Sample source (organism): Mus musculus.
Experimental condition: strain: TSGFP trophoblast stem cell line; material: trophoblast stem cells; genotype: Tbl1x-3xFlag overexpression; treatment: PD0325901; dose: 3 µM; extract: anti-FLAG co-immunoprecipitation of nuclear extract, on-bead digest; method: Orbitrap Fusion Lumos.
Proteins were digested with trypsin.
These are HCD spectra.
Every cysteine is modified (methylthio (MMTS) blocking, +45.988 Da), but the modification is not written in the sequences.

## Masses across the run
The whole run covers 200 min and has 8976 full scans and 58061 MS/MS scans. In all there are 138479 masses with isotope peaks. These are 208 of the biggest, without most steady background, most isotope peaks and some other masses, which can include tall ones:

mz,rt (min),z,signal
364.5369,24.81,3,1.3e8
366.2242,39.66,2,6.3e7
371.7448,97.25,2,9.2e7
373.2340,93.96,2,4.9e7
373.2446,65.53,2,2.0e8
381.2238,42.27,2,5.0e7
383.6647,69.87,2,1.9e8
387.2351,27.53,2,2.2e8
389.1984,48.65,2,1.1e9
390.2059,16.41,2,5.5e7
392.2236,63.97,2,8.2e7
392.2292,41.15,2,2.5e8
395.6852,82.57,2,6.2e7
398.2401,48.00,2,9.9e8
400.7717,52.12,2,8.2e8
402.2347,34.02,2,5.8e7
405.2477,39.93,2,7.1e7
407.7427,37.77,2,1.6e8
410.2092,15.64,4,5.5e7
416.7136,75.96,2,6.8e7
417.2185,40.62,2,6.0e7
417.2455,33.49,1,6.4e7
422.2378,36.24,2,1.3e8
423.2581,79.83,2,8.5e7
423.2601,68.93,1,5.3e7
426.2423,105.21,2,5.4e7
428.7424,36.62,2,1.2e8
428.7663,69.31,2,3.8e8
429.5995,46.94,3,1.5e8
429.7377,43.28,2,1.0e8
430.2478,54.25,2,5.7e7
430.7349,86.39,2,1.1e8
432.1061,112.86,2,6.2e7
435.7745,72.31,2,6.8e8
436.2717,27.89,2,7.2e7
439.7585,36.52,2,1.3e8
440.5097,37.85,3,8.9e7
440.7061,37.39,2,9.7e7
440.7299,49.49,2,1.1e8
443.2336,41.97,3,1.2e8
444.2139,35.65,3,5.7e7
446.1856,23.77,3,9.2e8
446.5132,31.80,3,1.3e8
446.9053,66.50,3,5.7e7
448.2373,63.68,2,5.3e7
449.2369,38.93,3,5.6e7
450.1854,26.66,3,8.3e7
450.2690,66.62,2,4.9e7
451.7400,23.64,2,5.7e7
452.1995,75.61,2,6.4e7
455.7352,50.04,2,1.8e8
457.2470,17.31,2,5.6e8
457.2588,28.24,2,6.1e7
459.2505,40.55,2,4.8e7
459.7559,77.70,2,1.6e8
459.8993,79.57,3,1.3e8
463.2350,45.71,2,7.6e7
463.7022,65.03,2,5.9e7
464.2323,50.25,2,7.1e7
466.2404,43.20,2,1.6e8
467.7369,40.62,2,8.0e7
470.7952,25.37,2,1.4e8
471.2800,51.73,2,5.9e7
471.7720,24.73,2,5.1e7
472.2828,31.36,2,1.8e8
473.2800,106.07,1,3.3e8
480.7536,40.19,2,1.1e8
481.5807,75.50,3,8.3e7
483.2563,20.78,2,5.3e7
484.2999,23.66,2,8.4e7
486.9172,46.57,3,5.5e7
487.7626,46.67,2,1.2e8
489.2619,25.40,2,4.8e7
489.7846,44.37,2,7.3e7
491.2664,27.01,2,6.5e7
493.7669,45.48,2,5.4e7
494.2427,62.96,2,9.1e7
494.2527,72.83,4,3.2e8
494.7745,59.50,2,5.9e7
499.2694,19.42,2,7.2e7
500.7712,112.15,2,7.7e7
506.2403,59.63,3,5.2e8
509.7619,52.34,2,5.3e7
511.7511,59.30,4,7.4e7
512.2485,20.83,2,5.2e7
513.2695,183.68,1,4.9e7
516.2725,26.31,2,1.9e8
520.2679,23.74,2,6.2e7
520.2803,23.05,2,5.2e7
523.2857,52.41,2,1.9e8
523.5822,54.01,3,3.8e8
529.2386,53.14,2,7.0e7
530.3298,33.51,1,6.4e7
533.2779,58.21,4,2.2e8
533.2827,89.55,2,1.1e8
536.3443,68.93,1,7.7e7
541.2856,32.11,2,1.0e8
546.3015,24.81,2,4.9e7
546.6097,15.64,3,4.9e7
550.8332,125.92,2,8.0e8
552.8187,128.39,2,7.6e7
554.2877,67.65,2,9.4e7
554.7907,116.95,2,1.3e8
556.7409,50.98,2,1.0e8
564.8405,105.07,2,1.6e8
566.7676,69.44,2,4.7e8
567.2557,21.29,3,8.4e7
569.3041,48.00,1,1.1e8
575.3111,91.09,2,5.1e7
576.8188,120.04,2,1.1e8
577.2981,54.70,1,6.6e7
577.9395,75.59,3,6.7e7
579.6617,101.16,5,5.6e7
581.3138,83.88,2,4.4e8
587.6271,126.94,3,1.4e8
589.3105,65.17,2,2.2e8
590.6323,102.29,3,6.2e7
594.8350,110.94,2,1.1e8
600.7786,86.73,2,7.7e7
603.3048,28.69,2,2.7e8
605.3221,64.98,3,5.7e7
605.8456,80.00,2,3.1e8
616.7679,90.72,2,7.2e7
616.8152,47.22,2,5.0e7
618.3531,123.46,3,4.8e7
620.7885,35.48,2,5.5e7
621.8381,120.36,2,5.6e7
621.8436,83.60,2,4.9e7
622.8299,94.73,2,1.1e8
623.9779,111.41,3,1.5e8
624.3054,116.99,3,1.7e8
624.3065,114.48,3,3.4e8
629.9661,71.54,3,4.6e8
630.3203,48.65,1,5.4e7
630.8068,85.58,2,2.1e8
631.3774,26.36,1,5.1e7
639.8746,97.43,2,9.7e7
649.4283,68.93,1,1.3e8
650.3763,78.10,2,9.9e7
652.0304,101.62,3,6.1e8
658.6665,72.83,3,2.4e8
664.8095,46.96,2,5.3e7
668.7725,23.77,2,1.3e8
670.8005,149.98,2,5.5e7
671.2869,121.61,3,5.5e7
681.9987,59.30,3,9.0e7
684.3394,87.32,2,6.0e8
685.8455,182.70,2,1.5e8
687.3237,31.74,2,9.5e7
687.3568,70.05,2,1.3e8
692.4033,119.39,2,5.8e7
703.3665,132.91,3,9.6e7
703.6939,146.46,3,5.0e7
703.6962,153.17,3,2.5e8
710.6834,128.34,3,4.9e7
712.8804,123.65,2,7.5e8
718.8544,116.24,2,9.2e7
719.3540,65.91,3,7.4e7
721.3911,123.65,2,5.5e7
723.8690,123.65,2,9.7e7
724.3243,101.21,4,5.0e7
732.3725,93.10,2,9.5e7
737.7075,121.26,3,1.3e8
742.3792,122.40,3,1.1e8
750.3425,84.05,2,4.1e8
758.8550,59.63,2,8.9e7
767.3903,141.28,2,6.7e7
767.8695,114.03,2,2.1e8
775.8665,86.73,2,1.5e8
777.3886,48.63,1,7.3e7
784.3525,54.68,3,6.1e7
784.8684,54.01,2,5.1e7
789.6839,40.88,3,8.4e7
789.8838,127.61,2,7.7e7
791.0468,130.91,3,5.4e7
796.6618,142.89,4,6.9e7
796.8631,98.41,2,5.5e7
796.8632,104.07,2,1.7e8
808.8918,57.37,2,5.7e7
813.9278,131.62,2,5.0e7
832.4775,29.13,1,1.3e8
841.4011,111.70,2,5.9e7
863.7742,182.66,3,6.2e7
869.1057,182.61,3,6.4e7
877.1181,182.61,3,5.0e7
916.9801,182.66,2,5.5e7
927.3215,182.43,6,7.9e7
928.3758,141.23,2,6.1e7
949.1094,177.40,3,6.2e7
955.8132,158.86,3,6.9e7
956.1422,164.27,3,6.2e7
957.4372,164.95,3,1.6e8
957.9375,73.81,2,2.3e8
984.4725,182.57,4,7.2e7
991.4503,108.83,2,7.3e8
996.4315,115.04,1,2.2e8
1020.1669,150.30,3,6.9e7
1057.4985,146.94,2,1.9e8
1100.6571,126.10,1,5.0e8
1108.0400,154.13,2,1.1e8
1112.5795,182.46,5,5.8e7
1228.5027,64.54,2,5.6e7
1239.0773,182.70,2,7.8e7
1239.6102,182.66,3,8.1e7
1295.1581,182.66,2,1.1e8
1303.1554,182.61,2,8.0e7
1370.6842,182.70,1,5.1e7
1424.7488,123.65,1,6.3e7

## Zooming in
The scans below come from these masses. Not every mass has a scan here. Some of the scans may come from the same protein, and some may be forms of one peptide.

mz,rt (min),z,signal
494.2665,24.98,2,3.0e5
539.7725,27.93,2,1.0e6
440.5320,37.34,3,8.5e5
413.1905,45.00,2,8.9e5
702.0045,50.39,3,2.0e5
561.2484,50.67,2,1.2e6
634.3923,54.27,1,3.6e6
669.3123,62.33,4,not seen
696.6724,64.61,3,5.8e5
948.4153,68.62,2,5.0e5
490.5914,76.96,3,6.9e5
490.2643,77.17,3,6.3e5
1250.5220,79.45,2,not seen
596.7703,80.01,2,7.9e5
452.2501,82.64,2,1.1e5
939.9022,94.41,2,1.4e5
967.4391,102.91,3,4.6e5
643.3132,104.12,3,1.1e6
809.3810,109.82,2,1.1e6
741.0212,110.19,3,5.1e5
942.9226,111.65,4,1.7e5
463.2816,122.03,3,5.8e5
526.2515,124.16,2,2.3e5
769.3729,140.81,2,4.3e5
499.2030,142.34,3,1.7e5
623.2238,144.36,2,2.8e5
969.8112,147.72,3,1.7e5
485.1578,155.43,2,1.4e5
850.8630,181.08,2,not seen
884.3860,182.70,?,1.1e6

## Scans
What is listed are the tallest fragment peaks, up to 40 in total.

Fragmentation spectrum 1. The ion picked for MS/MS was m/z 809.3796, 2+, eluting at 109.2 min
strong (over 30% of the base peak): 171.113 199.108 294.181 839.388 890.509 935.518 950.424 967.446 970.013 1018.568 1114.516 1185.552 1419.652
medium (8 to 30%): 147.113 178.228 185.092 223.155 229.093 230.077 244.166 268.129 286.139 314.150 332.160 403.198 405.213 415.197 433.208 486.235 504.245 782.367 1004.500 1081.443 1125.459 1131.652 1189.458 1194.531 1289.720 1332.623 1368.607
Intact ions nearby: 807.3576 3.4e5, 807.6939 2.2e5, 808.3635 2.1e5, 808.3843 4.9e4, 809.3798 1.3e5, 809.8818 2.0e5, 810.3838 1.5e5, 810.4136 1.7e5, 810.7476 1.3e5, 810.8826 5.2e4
Matched peaks: 147.11: y1 +K | 294.18: y2 +F | 782.37: y7 | 839.39: y8 +G | 967.45: y9 +Q | 1114.52: y10 +F | 1185.55: y11 +A | 1332.62: y12 +F | 1419.65: y13 +S | 199.11: b2 +TP | 286.14: b3 +S | 433.21: b4 +F | 504.25: b5 +A | 405.21: y3-H2O | 950.42: y9-NH3 | 268.13: b3-H2O | 415.20: b4-H2O | 486.24: b5-H2O | 171.11: a2 | 185.09: int(PS) | 314.15: int(PSF-H2O) | 332.16: int(PSF) | 403.20: int(PSFA)
Candidate: TPSFAFQGGSNTEFK
Confidence: almost certain
Probable co-eluting peptide: VTQGTLQPTLYQIR (2+), giving 890.51: y7 | 1018.57: y8 | 1131.65: y9 | 1289.72: y11

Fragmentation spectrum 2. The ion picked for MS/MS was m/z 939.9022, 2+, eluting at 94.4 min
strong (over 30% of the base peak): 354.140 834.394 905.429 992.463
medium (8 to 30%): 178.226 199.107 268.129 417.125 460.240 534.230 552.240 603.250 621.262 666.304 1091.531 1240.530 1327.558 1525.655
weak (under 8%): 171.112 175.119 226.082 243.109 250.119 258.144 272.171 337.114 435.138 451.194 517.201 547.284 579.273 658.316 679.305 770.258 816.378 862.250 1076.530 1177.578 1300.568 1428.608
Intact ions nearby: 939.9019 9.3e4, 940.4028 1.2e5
Matched peaks: 175.12: y1 +R | 579.27: y5 | 666.30: y6 +S | 834.39: y8 +PA | 905.43: y9 +A | 992.46: y10 +S | 1091.53: y11 +V | 1240.53: y12 +C | 1327.56: y13 +S | 1428.61: y14 +T | 1525.66: y15 +P | 226.08: b2 +(-17.03)-QN | 354.14: b3 +Q | 451.19: b4 +P | 552.24: b5 +T | 816.38: y8-H2O | 337.11: b3-NH3 | 534.23: b5-H2O | 621.26: b6-H2O | 770.26: b7-H2O | 171.11: int(PT-CO) | 199.11: int(PT) | 243.11: int(NQ) | 258.14: int(VSA) | 435.14: int(PTSC)
Candidate: (-17.03)-QNQPTSCVSAPASSETSR
Confidence: almost certain

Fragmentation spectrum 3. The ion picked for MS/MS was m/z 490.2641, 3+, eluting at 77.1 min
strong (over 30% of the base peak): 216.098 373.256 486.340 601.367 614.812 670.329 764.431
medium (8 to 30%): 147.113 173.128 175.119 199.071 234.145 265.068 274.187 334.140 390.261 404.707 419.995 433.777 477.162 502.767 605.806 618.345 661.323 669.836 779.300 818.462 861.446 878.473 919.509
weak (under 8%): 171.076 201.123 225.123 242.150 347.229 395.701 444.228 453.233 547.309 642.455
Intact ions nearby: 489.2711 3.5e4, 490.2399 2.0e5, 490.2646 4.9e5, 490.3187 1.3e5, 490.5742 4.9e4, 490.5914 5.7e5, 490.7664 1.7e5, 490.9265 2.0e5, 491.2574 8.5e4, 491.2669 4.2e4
Matched peaks: 147.11: y1 +K | 234.15: y2 +S | 347.23: y3 +L | 547.31: y5 +AE | 618.35: y6 +A | 818.46: y8 +SL | 919.51: y9 +T | 242.15: b2 +LQ | 605.81: y12-NH3++ | 669.84: y13-NH3++ | 225.12: b2-NH3
Candidate: LQNGHTSLAAELSK
Confidence: almost certain

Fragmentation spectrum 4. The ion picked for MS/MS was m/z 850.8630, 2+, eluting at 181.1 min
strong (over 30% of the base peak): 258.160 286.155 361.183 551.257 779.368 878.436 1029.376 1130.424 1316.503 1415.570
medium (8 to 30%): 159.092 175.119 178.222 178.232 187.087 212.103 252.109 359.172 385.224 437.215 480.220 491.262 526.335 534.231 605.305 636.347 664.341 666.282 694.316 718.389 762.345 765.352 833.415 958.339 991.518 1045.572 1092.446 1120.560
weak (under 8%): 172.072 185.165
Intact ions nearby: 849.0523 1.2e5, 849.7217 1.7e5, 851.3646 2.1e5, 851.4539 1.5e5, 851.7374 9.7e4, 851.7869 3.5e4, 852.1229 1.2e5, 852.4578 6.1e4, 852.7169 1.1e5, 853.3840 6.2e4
Matched peaks: 175.12: y1 +R | 361.18: y3 +GE | 694.32: y6 +FAD | 958.34: y8 +CD | 1029.38: y9 +A | 1130.42: y10 +T | 1316.50: y11 +W | 1415.57: y12 +V | 286.16: b2 +VW | 385.22: b3 +V | 258.16: a2 | 359.17: int(WTA) | 159.09: imm(W)
Candidate: VWVWTACDFADGER
Confidence: almost certain

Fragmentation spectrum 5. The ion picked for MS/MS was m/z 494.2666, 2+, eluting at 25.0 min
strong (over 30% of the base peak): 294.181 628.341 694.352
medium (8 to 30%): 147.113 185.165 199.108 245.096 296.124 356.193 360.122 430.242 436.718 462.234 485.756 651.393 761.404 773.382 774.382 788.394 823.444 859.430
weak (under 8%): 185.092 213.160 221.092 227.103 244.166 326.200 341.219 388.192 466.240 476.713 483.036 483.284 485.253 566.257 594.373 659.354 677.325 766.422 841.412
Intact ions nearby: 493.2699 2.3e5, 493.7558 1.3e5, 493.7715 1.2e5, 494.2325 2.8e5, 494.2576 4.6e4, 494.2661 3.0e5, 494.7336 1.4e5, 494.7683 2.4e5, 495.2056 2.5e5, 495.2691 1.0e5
Matched peaks: 147.11: y1 +K | 294.18: y2 +F | 659.35: y5 +HLD | 788.39: y6 +E | 859.43: y7 +A | 466.24: b4 | 694.35: b6 +LD | 677.33: b6-NH3 | 485.76: p-NH3++
Candidate: KAEHLDFK
Confidence: almost certain
Probable co-eluting peptide: YGDGPRPPK (2+), giving 221.09: b2 | 244.17: y2 | 341.22: y3 | 594.37: y5 | 651.39: y6 | 766.42: y7 | 823.44: y8

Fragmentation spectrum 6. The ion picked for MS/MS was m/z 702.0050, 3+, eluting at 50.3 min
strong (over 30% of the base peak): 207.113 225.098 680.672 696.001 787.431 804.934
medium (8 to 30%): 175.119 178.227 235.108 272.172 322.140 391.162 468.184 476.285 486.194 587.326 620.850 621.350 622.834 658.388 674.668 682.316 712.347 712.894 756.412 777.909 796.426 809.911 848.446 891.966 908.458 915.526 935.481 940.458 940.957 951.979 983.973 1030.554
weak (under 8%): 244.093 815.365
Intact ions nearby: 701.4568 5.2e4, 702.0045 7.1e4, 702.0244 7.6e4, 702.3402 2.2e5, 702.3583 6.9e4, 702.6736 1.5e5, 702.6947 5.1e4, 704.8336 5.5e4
Matched peaks: 175.12: y1 +R | 476.29: y4 +LST | 787.43: y7 +PVD | 915.53: y8 +K | 1030.55: y9 +D | 809.91: y15++ | 940.46: y18++ +SSS | 983.97: y19++ +S | 225.10: b2 +HS | 486.19: b5 +SSS | 682.32: b7 +PV | 777.91: y15-CH4SO++ | 908.46: y18-CH4SO++ | 951.98: y19-CH4SO++ | 468.18: b5-H2O | 680.67: p-CH4SO+++ | 696.00: p-H2O+++ | 391.16: int(M(+15.99)DK) | 940.96: y18++ isotope
Candidate: HSSSSPVSGTM(+15.99)DKPVDLSTR
Confidence: highly likely

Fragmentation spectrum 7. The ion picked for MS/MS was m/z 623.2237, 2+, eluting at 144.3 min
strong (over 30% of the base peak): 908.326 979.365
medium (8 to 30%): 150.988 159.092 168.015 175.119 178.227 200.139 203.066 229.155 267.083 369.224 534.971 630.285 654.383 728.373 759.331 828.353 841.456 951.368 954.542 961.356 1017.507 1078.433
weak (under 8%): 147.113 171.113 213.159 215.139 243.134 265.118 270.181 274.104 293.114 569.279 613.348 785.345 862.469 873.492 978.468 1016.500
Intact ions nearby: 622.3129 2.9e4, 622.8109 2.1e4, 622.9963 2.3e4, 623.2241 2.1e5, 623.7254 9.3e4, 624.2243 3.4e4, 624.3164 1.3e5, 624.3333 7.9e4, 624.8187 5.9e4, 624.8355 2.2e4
Matched peaks: 168.02: y1 +C | 267.08: y2 +V | 630.29: b5 | 759.33: b6 +E | 908.33: b7 +C | 979.37: b8 +A | 1078.43: b9 +V | 961.36: b8-H2O | 951.37: a8 | 171.11: int(AV) | 159.09: imm(W)
Candidate: KEGEWECAVC
Confidence: almost certain

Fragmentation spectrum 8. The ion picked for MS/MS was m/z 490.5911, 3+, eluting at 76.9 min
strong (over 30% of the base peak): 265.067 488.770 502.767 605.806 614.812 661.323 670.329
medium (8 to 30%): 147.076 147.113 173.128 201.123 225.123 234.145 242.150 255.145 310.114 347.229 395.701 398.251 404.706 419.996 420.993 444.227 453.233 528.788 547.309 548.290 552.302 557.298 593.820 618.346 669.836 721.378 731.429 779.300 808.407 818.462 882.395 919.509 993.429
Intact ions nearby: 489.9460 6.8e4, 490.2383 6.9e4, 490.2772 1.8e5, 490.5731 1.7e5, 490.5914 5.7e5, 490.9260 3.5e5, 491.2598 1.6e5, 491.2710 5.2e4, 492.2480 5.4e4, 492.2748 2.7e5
Compared with scan 3, this peptide measures about 0.98 Da heavier. Recurring here: scan 3's b2, y1, y2, y3, y5, y6, y8 and y9.
Matched peaks: 147.11: y1 +K | 234.15: y2 +S | 347.23: y3 +L | 547.31: y5 +AE | 618.35: y6 +A | 731.43: y7 +L | 818.46: y8 +S | 919.51: y9 +T | 528.79: y10++ +H | 557.30: y11++ +G | 614.81: y12++ +N(+0.98) | 242.15: b2 +LQ | 548.29: y11-H2O++ | 605.81: y12-H2O++ | 669.84: y13-H2O++ | 670.33: y13-NH3++ | 225.12: b2-NH3 | 173.13: int(SL-CO) | 201.12: int(SL) | 310.11: int(N(+0.98)GH)
Candidate: LQN(+0.98)GHTSLAAELSK
Confidence: almost certain

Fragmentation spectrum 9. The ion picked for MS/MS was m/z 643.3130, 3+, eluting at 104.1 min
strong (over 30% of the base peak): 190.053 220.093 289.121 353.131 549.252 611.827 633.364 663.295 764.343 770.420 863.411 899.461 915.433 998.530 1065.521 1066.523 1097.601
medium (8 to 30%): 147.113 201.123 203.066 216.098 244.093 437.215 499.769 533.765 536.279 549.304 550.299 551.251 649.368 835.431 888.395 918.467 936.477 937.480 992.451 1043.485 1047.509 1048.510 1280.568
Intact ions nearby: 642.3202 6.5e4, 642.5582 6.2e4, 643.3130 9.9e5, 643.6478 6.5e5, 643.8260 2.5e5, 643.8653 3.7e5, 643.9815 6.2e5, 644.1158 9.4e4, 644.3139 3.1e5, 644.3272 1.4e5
Matched peaks: 147.11: y1 +K | 353.13: y3 +GC | 549.25: y5 +PV | 663.30: y6 +N | 764.34: y7 +T | 863.41: y8 +V | 992.45: y9 +E | 536.28: b5 | 649.37: b6 +I | 835.43: b8 +GE | 936.48: b9 +T | 1065.52: b10 +E | 918.47: b9-H2O | 1047.51: b10-H2O | 201.12: int(VT) | 216.10: int(TN) | 437.22: int(GIEH) | 937.48: b9 isotope | 1048.51: b10-H2O isotope | 1066.52: b10 isotope
Candidate: VGIEHIGETEVTNPVGCK
Confidence: almost certain

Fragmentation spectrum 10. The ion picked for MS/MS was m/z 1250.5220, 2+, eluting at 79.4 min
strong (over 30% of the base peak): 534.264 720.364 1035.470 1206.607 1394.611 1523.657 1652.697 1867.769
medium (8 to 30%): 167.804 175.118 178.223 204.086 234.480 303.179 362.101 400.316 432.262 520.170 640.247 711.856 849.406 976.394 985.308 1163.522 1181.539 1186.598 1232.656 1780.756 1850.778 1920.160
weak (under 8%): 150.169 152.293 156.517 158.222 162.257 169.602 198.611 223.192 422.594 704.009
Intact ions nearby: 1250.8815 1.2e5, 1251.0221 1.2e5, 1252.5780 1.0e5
Matched peaks: 175.12: y1 +R | 303.18: y2 +Q | 534.26: y5 +SGS | 720.36: y7 +SV | 849.41: y8 +E | 1035.47: y10 +GE | 1163.52: y11 +Q | 1394.61: y14 +GSS | 1523.66: y15 +E | 1652.70: y16 +E | 1780.76: y17 +Q | 520.17: b5 | 1850.78: y18-NH3 | 362.10: int(MDD)
Candidate: GTMDDISQEEGSSQGEESVSGSQR
Confidence: almost certain

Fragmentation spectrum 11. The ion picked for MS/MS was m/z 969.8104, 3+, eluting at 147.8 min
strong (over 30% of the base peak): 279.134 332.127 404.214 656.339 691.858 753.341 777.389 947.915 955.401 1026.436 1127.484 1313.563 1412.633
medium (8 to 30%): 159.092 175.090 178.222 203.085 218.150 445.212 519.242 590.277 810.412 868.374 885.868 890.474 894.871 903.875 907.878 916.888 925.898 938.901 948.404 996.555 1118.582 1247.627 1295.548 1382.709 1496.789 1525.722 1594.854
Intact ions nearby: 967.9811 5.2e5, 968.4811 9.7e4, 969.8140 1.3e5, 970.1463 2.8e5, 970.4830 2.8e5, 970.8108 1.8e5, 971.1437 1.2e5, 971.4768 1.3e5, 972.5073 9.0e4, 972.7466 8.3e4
Matched peaks: 218.15: y2 +AK | 404.21: y4 +GE | 519.24: y5 +D | 590.28: y6 +A | 753.34: y7 +Y | 868.37: y8 +D | 955.40: y9 +S | 1026.44: y10 +A | 1127.48: y11 +T | 1313.56: y12 +W | 1412.63: y13 +V | 1525.72: y14 +L | 203.09: b2 +AM | 332.13: b3 +E | 445.21: b4 +L | 996.56: b9 | 656.34: b12++ +SNN | 1382.71: b13 +A | 691.86: b13++ | 1594.85: b15 +LV | 1295.55: y12-H2O | 175.09: a2 | 159.09: imm(W)
Candidate: AMELKPLNVSNNALVWTASDYADGEAK
Confidence: almost certain

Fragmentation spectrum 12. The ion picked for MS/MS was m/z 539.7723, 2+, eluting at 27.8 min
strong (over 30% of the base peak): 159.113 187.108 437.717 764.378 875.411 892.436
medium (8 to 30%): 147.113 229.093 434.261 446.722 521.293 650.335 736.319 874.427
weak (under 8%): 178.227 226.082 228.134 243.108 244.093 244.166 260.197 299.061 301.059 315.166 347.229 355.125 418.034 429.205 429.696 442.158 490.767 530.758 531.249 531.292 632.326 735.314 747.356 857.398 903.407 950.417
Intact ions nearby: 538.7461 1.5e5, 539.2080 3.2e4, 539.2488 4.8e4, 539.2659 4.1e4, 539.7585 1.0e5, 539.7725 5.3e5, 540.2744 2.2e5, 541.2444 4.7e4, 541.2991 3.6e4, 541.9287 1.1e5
Matched peaks: 147.11: y1 +K | 260.20: y2 +L | 347.23: y3 +S | 434.26: y4 +S | 521.29: y5 +S | 650.34: y6 +E | 764.38: y7 +N | 892.44: y8 +Q | 446.72: y8++ | 187.11: b2 +SV | 315.17: b3 +Q | 429.21: b4 +N | 632.33: y6-H2O | 747.36: y7-NH3 | 874.43: y8-H2O | 875.41: y8-NH3 | 437.72: y8-H2O++ | 159.11: a2 | 226.08: int(NE-H2O) | 228.13: int(VQ) | 243.11: int(QN) | 244.09: int(NE)
Candidate: SVQNESSSLK
Confidence: almost certain

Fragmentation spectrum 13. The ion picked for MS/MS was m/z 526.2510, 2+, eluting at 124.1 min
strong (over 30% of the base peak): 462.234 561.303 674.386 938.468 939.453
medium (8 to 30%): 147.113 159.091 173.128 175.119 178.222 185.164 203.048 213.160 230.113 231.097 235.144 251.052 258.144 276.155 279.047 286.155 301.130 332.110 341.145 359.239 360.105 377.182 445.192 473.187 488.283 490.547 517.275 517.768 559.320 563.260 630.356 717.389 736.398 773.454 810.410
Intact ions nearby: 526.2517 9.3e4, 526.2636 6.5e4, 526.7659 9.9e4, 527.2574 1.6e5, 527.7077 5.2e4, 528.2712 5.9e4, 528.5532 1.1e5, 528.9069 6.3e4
Matched peaks: 147.11: y1 +K | 276.16: y2 +E | 462.23: y3 +W | 561.30: y4 +V | 674.39: y5 +I | 773.45: y6 +V | 279.05: b2 +EC | 258.14: y2-H2O | 360.11: b3-H2O | 473.19: b4-H2O | 251.05: a2 | 185.16: int(VI-CO) | 213.16: int(VI) | 286.16: int(VW) | 159.09: imm(W)
Candidate: ECVIVWEK
Confidence: almost certain

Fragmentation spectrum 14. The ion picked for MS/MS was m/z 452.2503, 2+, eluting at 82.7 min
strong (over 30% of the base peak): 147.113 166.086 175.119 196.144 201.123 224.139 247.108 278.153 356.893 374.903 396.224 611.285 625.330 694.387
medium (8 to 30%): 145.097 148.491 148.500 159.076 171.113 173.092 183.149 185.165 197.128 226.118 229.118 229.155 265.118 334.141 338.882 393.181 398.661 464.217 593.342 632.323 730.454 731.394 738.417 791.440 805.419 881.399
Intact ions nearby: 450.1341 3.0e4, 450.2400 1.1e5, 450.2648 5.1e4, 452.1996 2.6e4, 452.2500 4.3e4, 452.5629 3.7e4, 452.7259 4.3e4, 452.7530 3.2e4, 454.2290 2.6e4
Matched peaks: 166.09: y1 +F | 625.33: b6 | 738.42: b7 +L | 159.08: a2
Candidate: GENKPVLF
Confidence: less likely

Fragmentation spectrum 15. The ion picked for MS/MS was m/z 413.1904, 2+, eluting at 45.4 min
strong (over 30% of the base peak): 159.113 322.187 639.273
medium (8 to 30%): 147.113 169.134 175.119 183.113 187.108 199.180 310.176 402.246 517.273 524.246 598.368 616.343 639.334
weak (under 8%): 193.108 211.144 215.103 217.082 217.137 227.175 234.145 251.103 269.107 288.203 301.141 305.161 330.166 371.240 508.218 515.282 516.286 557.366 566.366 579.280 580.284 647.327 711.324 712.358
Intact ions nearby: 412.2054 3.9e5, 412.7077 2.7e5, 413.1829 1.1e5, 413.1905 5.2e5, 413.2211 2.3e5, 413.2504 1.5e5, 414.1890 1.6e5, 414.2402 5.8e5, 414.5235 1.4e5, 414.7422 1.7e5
Matched peaks: 175.12: y1 +R | 322.19: y2 +F | 524.25: y4 +SD | 639.27: y5 +D | 187.11: b2 +SV | 305.16: y2-NH3 | 159.11: a2 | 215.10: int(VD)
Candidate: SVDSDFR
Confidence: highly likely

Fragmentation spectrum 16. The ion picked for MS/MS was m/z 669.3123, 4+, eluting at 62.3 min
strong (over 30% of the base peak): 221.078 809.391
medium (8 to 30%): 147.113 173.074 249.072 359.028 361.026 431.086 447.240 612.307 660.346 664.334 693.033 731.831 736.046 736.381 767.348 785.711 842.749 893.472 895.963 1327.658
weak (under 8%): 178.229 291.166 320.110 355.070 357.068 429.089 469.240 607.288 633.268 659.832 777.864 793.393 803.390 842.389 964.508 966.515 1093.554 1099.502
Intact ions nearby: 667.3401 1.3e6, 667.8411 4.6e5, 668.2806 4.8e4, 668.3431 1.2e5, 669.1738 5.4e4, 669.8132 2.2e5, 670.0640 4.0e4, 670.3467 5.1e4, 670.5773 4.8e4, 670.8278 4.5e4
Matched peaks: 147.11: y1 +K | 291.17: y3 +GS | 893.47: y9 | 447.24: y9++ | 964.51: y10 +A | 1093.55: y11 +E | 1327.66: y13 +PH | 664.33: y13++ | 895.96: y17++ | 693.03: y20+++ +ASK | 736.05: y21+++ +E | 785.71: y22+++ +C | 809.39: y23+++ +A | 249.07: b2 +CV | 320.11: b3 +A | 221.08: a2 | 736.38: y21+++ isotope
Candidate: CVACEASKPTHKPHEAPSAFTVGSK
Confidence: highly likely

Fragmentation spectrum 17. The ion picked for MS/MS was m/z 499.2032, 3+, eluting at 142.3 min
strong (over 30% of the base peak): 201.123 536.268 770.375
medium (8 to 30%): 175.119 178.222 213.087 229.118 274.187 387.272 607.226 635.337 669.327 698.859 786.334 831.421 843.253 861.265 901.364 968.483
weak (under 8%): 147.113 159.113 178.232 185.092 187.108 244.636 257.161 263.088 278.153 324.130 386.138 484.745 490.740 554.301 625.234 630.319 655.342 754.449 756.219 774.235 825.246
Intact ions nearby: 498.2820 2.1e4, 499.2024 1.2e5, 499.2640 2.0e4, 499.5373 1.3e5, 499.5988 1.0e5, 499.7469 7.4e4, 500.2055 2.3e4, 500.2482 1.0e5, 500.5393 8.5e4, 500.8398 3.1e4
Matched peaks: 175.12: y1 +R | 274.19: y2 +V | 387.27: y3 +L | 536.27: y4 +C | 635.34: y5 +V | 324.13: b3 +EGH | 625.23: b5 +WD | 774.24: b6 +C | 861.27: b7 +S | 257.16: y2-NH3 | 607.23: b5-H2O | 756.22: b6-H2O | 843.25: b7-H2O | 159.11: int(SV-CO) | 187.11: int(SV) | 263.09: int(CL)
Candidate: EGHWDCSVCLVR
Confidence: almost certain

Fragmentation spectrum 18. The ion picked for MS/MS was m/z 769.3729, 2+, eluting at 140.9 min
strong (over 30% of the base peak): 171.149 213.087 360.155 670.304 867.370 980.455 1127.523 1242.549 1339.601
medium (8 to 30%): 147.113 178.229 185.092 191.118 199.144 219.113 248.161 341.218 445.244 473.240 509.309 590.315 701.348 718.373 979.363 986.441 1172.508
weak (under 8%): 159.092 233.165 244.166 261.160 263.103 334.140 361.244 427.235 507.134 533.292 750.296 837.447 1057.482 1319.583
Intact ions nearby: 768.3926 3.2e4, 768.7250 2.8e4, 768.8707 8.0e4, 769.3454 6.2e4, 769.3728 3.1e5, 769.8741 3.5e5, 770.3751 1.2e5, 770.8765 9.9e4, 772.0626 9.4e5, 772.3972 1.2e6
Matched peaks: 147.11: y1 +K | 248.16: y2 +T | 361.24: y3 +I | 533.29: y5 +GD | 590.32: y6 +G | 718.37: y7 +Q | 867.37: y8 +C | 980.46: y9 +I | 1127.52: y10 +F | 1242.55: y11 +D | 1339.60: y12 +P | 670.30: y12++ | 199.14: b2 +VV | 701.35: y7-NH3 | 171.15: a2 | 185.09: int(PD-CO) | 213.09: int(PD) | 233.17: int(FI-CO) | 261.16: int(FI) | 263.10: int(DF) | 360.16: int(PDF) | 473.24: int(PDFI) | 750.30: int(PDFICQ)
Candidate: VVPDFICQGGDITK
Confidence: almost certain

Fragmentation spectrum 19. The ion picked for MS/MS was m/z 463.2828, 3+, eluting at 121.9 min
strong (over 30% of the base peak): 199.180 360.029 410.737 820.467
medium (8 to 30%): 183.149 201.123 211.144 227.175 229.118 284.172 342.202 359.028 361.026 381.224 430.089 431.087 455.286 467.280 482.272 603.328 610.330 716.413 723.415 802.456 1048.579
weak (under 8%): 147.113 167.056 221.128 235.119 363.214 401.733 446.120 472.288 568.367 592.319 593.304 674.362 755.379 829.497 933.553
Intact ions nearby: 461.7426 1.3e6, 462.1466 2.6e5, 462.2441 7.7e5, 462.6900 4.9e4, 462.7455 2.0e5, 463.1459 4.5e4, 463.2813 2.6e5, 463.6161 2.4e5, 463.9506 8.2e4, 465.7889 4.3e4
Matched peaks: 147.11: y1 +K | 284.17: y2 +H | 381.22: y3 +P | 482.27: y4 +T | 610.33: y5 +Q | 723.42: y6 +L | 820.47: y7 +P | 410.74: y7++ | 933.55: y8 +I | 467.28: y8++ | 1048.58: y9 +D | 227.18: b2 +LL | 455.29: b4 +LD | 568.37: b5 +I | 363.21: y3-H2O | 592.32: y5-H2O | 593.30: y5-NH3 | 802.46: y7-H2O | 401.73: y7-H2O++ | 199.18: a2 | 183.15: int(IP-CO) | 201.12: int(LD-CO) | 211.14: int(IP) | 229.12: int(LD) | 235.12: int(PH) | 342.20: int(LLD) | 674.36: int(PLQTPH)
Candidate: LLLDIPLQTPHK
Confidence: almost certain

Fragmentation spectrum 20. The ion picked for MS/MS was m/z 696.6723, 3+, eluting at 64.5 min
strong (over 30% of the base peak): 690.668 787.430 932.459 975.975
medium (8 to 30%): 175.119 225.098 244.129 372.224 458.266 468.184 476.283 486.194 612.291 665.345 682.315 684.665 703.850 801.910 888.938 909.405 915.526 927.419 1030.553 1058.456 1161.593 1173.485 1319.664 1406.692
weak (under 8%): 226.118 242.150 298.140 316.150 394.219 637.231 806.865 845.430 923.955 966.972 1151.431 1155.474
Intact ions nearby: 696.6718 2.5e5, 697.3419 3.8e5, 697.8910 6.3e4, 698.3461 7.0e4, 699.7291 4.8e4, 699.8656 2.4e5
Relative to scan 6, the neutral mass is about 16.00 Da lighter. Shared peaks include scan 6's b2, b5, b7, y1, y4, y7, y8 and y9. Moved by the same mass, divided by the ion's charge: that scan's y15++ to 801.91, y18++ to 932.46, y19++ to 975.98.
Matched peaks: 175.12: y1 +R | 476.28: y4 +LST | 787.43: y7 +PVD | 394.22: y7++ | 915.53: y8 +K | 458.27: y8++ | 1030.55: y9 +D | 1161.59: y10 +M | 1319.66: y12 +GT | 1406.69: y13 +S | 703.85: y13++ | 801.91: y15++ +PV | 845.43: y16++ +S | 888.94: y17++ +S | 932.46: y18++ +S | 975.98: y19++ +S | 225.10: b2 +HS | 486.19: b5 +SSS | 682.32: b7 +PV | 927.42: b10 +SGT | 1058.46: b11 +M | 1173.49: b12 +D | 806.87: b16++ | 966.97: y19-H2O++ | 468.18: b5-H2O | 909.41: b10-H2O | 1155.47: b12-H2O | 690.67: p-H2O+++ | 244.13: int(DK) | 298.14: int(DLS-H2O) | 316.15: int(DLS)
Candidate: HSSSSPVSGTMDKPVDLSTR
Confidence: almost certain

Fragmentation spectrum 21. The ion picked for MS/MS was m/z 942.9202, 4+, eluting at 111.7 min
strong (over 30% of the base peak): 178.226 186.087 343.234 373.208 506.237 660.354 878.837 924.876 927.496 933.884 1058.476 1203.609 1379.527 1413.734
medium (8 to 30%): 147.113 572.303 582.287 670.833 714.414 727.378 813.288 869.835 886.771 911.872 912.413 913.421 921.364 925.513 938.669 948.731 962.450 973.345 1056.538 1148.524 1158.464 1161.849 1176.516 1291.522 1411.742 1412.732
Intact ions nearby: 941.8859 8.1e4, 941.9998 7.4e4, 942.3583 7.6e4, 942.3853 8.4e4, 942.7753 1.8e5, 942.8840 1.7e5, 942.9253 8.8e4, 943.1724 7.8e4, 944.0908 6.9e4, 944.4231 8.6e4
Matched peaks: 147.11: y1 +K | 373.21: y3 +PE | 927.50: y8 | 1056.54: y9 +E | 1203.61: y10 +F | 670.83: y11++ +H | 727.38: y12++ +I | 1058.48: y18++ | 186.09: b2 +AN | 1291.52: b12 | 1158.46: b21++ | 938.67: p-NH3++++
Candidate: ANTSSDLEKDDDAYKTEDSDDIHFEPVVQMPEK
Confidence: highly likely

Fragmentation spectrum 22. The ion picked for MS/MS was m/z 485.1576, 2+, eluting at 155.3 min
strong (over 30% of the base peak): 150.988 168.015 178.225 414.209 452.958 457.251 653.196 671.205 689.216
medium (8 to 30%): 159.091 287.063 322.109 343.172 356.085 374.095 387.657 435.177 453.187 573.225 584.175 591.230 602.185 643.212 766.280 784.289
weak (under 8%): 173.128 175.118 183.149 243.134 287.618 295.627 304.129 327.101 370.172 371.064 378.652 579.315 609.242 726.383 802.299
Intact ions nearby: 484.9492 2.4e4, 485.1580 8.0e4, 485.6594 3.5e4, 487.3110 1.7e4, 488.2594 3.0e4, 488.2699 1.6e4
Matched peaks: 168.02: y1 +C | 453.19: b3 +EWH | 602.19: b4 +C | 689.22: b5 +S | 802.30: b6 +L | 435.18: b3-H2O | 584.18: b4-H2O | 671.21: b5-H2O | 784.29: b6-H2O | 287.06: int(HC) | 356.09: int(HCS-H2O) | 374.10: int(HCS) | 159.09: imm(W)
Candidate: EWHCSLC
Confidence: highly likely

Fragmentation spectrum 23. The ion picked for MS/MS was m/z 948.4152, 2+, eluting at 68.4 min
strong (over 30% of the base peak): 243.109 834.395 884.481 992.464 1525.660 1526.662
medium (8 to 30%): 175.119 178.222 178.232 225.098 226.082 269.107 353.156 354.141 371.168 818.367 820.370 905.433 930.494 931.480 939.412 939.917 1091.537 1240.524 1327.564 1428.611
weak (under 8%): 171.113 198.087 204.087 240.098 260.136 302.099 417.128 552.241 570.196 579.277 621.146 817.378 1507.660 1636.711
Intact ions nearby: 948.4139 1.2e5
Relative to scan 2, this peptide measures about 17.03 Da heavier. The peaks in common include scan 2's y8, y9, y10, y11, y12, y13, y14 and y15. Shifted by that mass: that scan's b2 to 243.11, b3 to 371.17.
Matched peaks: 175.12: y1 +R | 579.28: y5 | 834.40: y8 +PAS | 905.43: y9 +A | 992.46: y10 +S | 1091.54: y11 +V | 1240.52: y12 +C | 1327.56: y13 +S | 1428.61: y14 +T | 1525.66: y15 +P | 243.11: b2 +QN | 371.17: b3 +Q | 1507.66: y15-H2O | 818.37: y16-H2O++ | 225.10: b2-H2O | 226.08: b2-NH3 | 353.16: b3-H2O | 354.14: b3-NH3 | 552.24: b5-NH3 | 939.41: p-H2O++ | 939.92: p-H2O++ isotope | 1526.66: y15 isotope
Candidate: QNQPTSCVSAPASSETSR
Confidence: almost certain

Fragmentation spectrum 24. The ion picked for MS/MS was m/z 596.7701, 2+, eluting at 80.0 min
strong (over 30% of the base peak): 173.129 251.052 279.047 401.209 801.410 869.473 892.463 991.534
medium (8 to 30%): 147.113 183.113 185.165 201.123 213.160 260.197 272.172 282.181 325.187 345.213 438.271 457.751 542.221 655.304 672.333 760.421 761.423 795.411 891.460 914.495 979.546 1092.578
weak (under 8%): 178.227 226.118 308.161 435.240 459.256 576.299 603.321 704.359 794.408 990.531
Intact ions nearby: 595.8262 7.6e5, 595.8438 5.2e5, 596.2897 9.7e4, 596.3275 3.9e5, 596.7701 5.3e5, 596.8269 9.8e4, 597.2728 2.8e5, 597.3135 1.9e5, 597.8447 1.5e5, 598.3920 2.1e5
Matched peaks: 147.11: y1 +K | 260.20: y2 +I | 576.30: y5 +NSD | 704.36: y6 +Q | 801.41: y7 +P | 401.21: y7++ | 914.50: y8 +L | 457.75: y8++ | 279.05: b2 +CE | 251.05: a2 | 542.22: int(PQNSD) | 655.30: int(PQNSDI)
Candidate: CELPQNSDIK
Confidence: almost certain
Probable co-eluting peptide: VTVMSTINPTK (2+), giving 201.12: b2 | 345.21: y3 | 459.26: y4 | 760.42: y7 | 891.46: y8 | 990.53: y9

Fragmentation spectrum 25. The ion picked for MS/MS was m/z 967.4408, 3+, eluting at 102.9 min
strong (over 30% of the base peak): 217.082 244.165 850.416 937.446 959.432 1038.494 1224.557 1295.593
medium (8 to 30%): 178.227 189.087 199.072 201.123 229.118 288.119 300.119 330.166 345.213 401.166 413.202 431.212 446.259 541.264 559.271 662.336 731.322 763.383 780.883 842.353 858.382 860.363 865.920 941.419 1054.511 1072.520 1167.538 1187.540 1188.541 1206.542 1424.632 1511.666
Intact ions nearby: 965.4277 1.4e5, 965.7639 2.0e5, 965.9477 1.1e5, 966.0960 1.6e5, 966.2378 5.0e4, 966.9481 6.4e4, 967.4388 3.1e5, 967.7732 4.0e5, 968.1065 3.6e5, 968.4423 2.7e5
Matched peaks: 244.17: y2 +PK | 345.21: y3 +T | 446.26: y4 +T | 662.34: y6 +SE | 763.38: y7 +T | 850.42: y8 +S | 937.45: y9 +S | 1038.49: y10 +T | 1167.54: y11 +E | 1224.56: y12 +G | 1295.59: y13 +A | 1424.63: y14 +E | 1511.67: y15 +S | 217.08: b2 +TD | 330.17: b3 +L | 431.21: b4 +T | 559.27: b5 +Q | 731.32: b7 +GD | 860.36: b8 +E | 959.43: b9 +V | 1072.52: b10 +I | 1187.54: b11 +D | 1206.54: y12-H2O | 199.07: b2-H2O | 413.20: b4-H2O | 541.26: b5-H2O | 842.35: b8-H2O | 941.42: b9-H2O | 1054.51: b10-H2O | 189.09: a2 | 201.12: int(DL-CO) | 229.12: int(DL) | 288.12: int(SEA) | 401.17: int(GDEV) | 1188.54: b11 isotope
Candidate: TDLTQGDEVIDTTSEAGETSSTSETTPK
Confidence: almost certain

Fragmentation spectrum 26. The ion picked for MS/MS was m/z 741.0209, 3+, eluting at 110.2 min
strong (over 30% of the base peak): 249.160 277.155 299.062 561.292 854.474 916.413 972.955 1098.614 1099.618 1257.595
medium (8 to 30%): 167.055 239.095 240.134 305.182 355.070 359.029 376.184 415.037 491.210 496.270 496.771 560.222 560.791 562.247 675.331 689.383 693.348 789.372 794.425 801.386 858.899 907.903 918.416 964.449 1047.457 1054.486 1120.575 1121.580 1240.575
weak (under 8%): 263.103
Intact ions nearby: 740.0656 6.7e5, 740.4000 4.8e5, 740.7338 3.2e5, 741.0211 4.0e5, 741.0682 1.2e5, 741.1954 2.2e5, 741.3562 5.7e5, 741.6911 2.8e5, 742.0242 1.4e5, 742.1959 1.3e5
Matched peaks: 376.18: y3 +NDK | 491.21: y4 +D | 562.25: y5 +A | 675.33: y6 +L | 789.37: y7 +N | 918.42: y8 +E | 1047.46: y9 +E | 1257.60: y11 +PL | 693.35: y12++ +K | 801.39: y14++ +SE | 858.90: y15++ +D | 916.41: y16++ +D | 972.96: y17++ +L | 1054.49: y18++ +Y | 277.16: b2 +LY | 1240.58: y11-NH3 | 907.90: y16-NH3++ | 249.16: a2
Candidate: LYLDDSEKPLEENLADNDK
Confidence: almost certain
Probable co-eluting peptide: RLEAELAAHEPAIQGVLDTGK (3+), giving 305.18: y3 | 689.38: y7 | 854.47: b8 | 1098.61: y11 | 1120.58: b10

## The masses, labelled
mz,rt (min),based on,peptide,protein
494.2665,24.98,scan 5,KAEHLDFK,Ranbp2
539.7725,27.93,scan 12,SVQNESSSLK,Ranbp2
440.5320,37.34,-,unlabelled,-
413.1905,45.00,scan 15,SVDSDFR,Ranbp2
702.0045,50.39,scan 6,HSSSSPVSGTM(+15.99)DKPVDLSTR,Ranbp2
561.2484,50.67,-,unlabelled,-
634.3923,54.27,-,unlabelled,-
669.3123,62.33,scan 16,CVACEASKPTHKPHEAPSAFTVGSK,Ranbp2
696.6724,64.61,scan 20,HSSSSPVSGTMDKPVDLSTR,Ranbp2
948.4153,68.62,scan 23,QNQPTSCVSAPASSETSR,Ranbp2
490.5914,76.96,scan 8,LQN(+0.98)GHTSLAAELSK,Ranbp2
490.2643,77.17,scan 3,LQNGHTSLAAELSK,Ranbp2
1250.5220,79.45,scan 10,GTMDDISQEEGSSQGEESVSGSQR,Smc1a
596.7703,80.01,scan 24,CELPQNSDIK,Ranbp2
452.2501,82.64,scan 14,GENKPVLF (only a guess),"Ranbp2, if the peptide is right"
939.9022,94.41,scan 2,(-17.03)-QNQPTSCVSAPASSETSR,Ranbp2
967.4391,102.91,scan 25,TDLTQGDEVIDTTSEAGETSSTSETTPK,Ranbp2
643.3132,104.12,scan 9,VGIEHIGETEVTNPVGCK,Ranbp2
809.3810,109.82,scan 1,TPSFAFQGGSNTEFK,Ranbp2
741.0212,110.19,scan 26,LYLDDSEKPLEENLADNDK,Ranbp2
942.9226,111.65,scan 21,ANTSSDLEKDDDAYKTEDSDDIHFEPVVQMPEK,Ranbp2
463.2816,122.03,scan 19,LLLDIPLQTPHK,Ranbp2
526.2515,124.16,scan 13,ECVIVWEK,Ranbp2
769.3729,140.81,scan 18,VVPDFICQGGDITK,Ranbp2
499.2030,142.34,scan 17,EGHWDCSVCLVR,Ranbp2
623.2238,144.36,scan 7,KEGEWECAVC,Ranbp2
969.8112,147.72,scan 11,AMELKPLNVSNNALVWTASDYADGEAK,Ranbp2
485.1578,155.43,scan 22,EWHCSLC,Ranbp2
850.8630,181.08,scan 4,VWVWTACDFADGER,Ranbp2
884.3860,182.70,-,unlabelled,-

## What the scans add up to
- Scans 1, 2, 3, 4, 5, 6, 7, 8, 9, 11, 12, 13, 15, 16, 17, 18, 19, 20, 21, 22, 23, 24, 25 and 26: 21 peptides of E3 SUMO-protein ligase RanBP2 (Ranbp2, Q9ERU9). These scans cover residues 1411-1422, 1457-1463, 1501-1507, 1587-1604, 1617-1661, 1704-1718, 1827-1859, 1982-1993, 2238-2251, 2317-2344, 2415-2424, 2525-2551, 2610-2627, 2637-2656, 2819-2845, 2876-2889, 2945-2958 and 3007-3014 of its 3053 residues. Scan 14 may belong here too.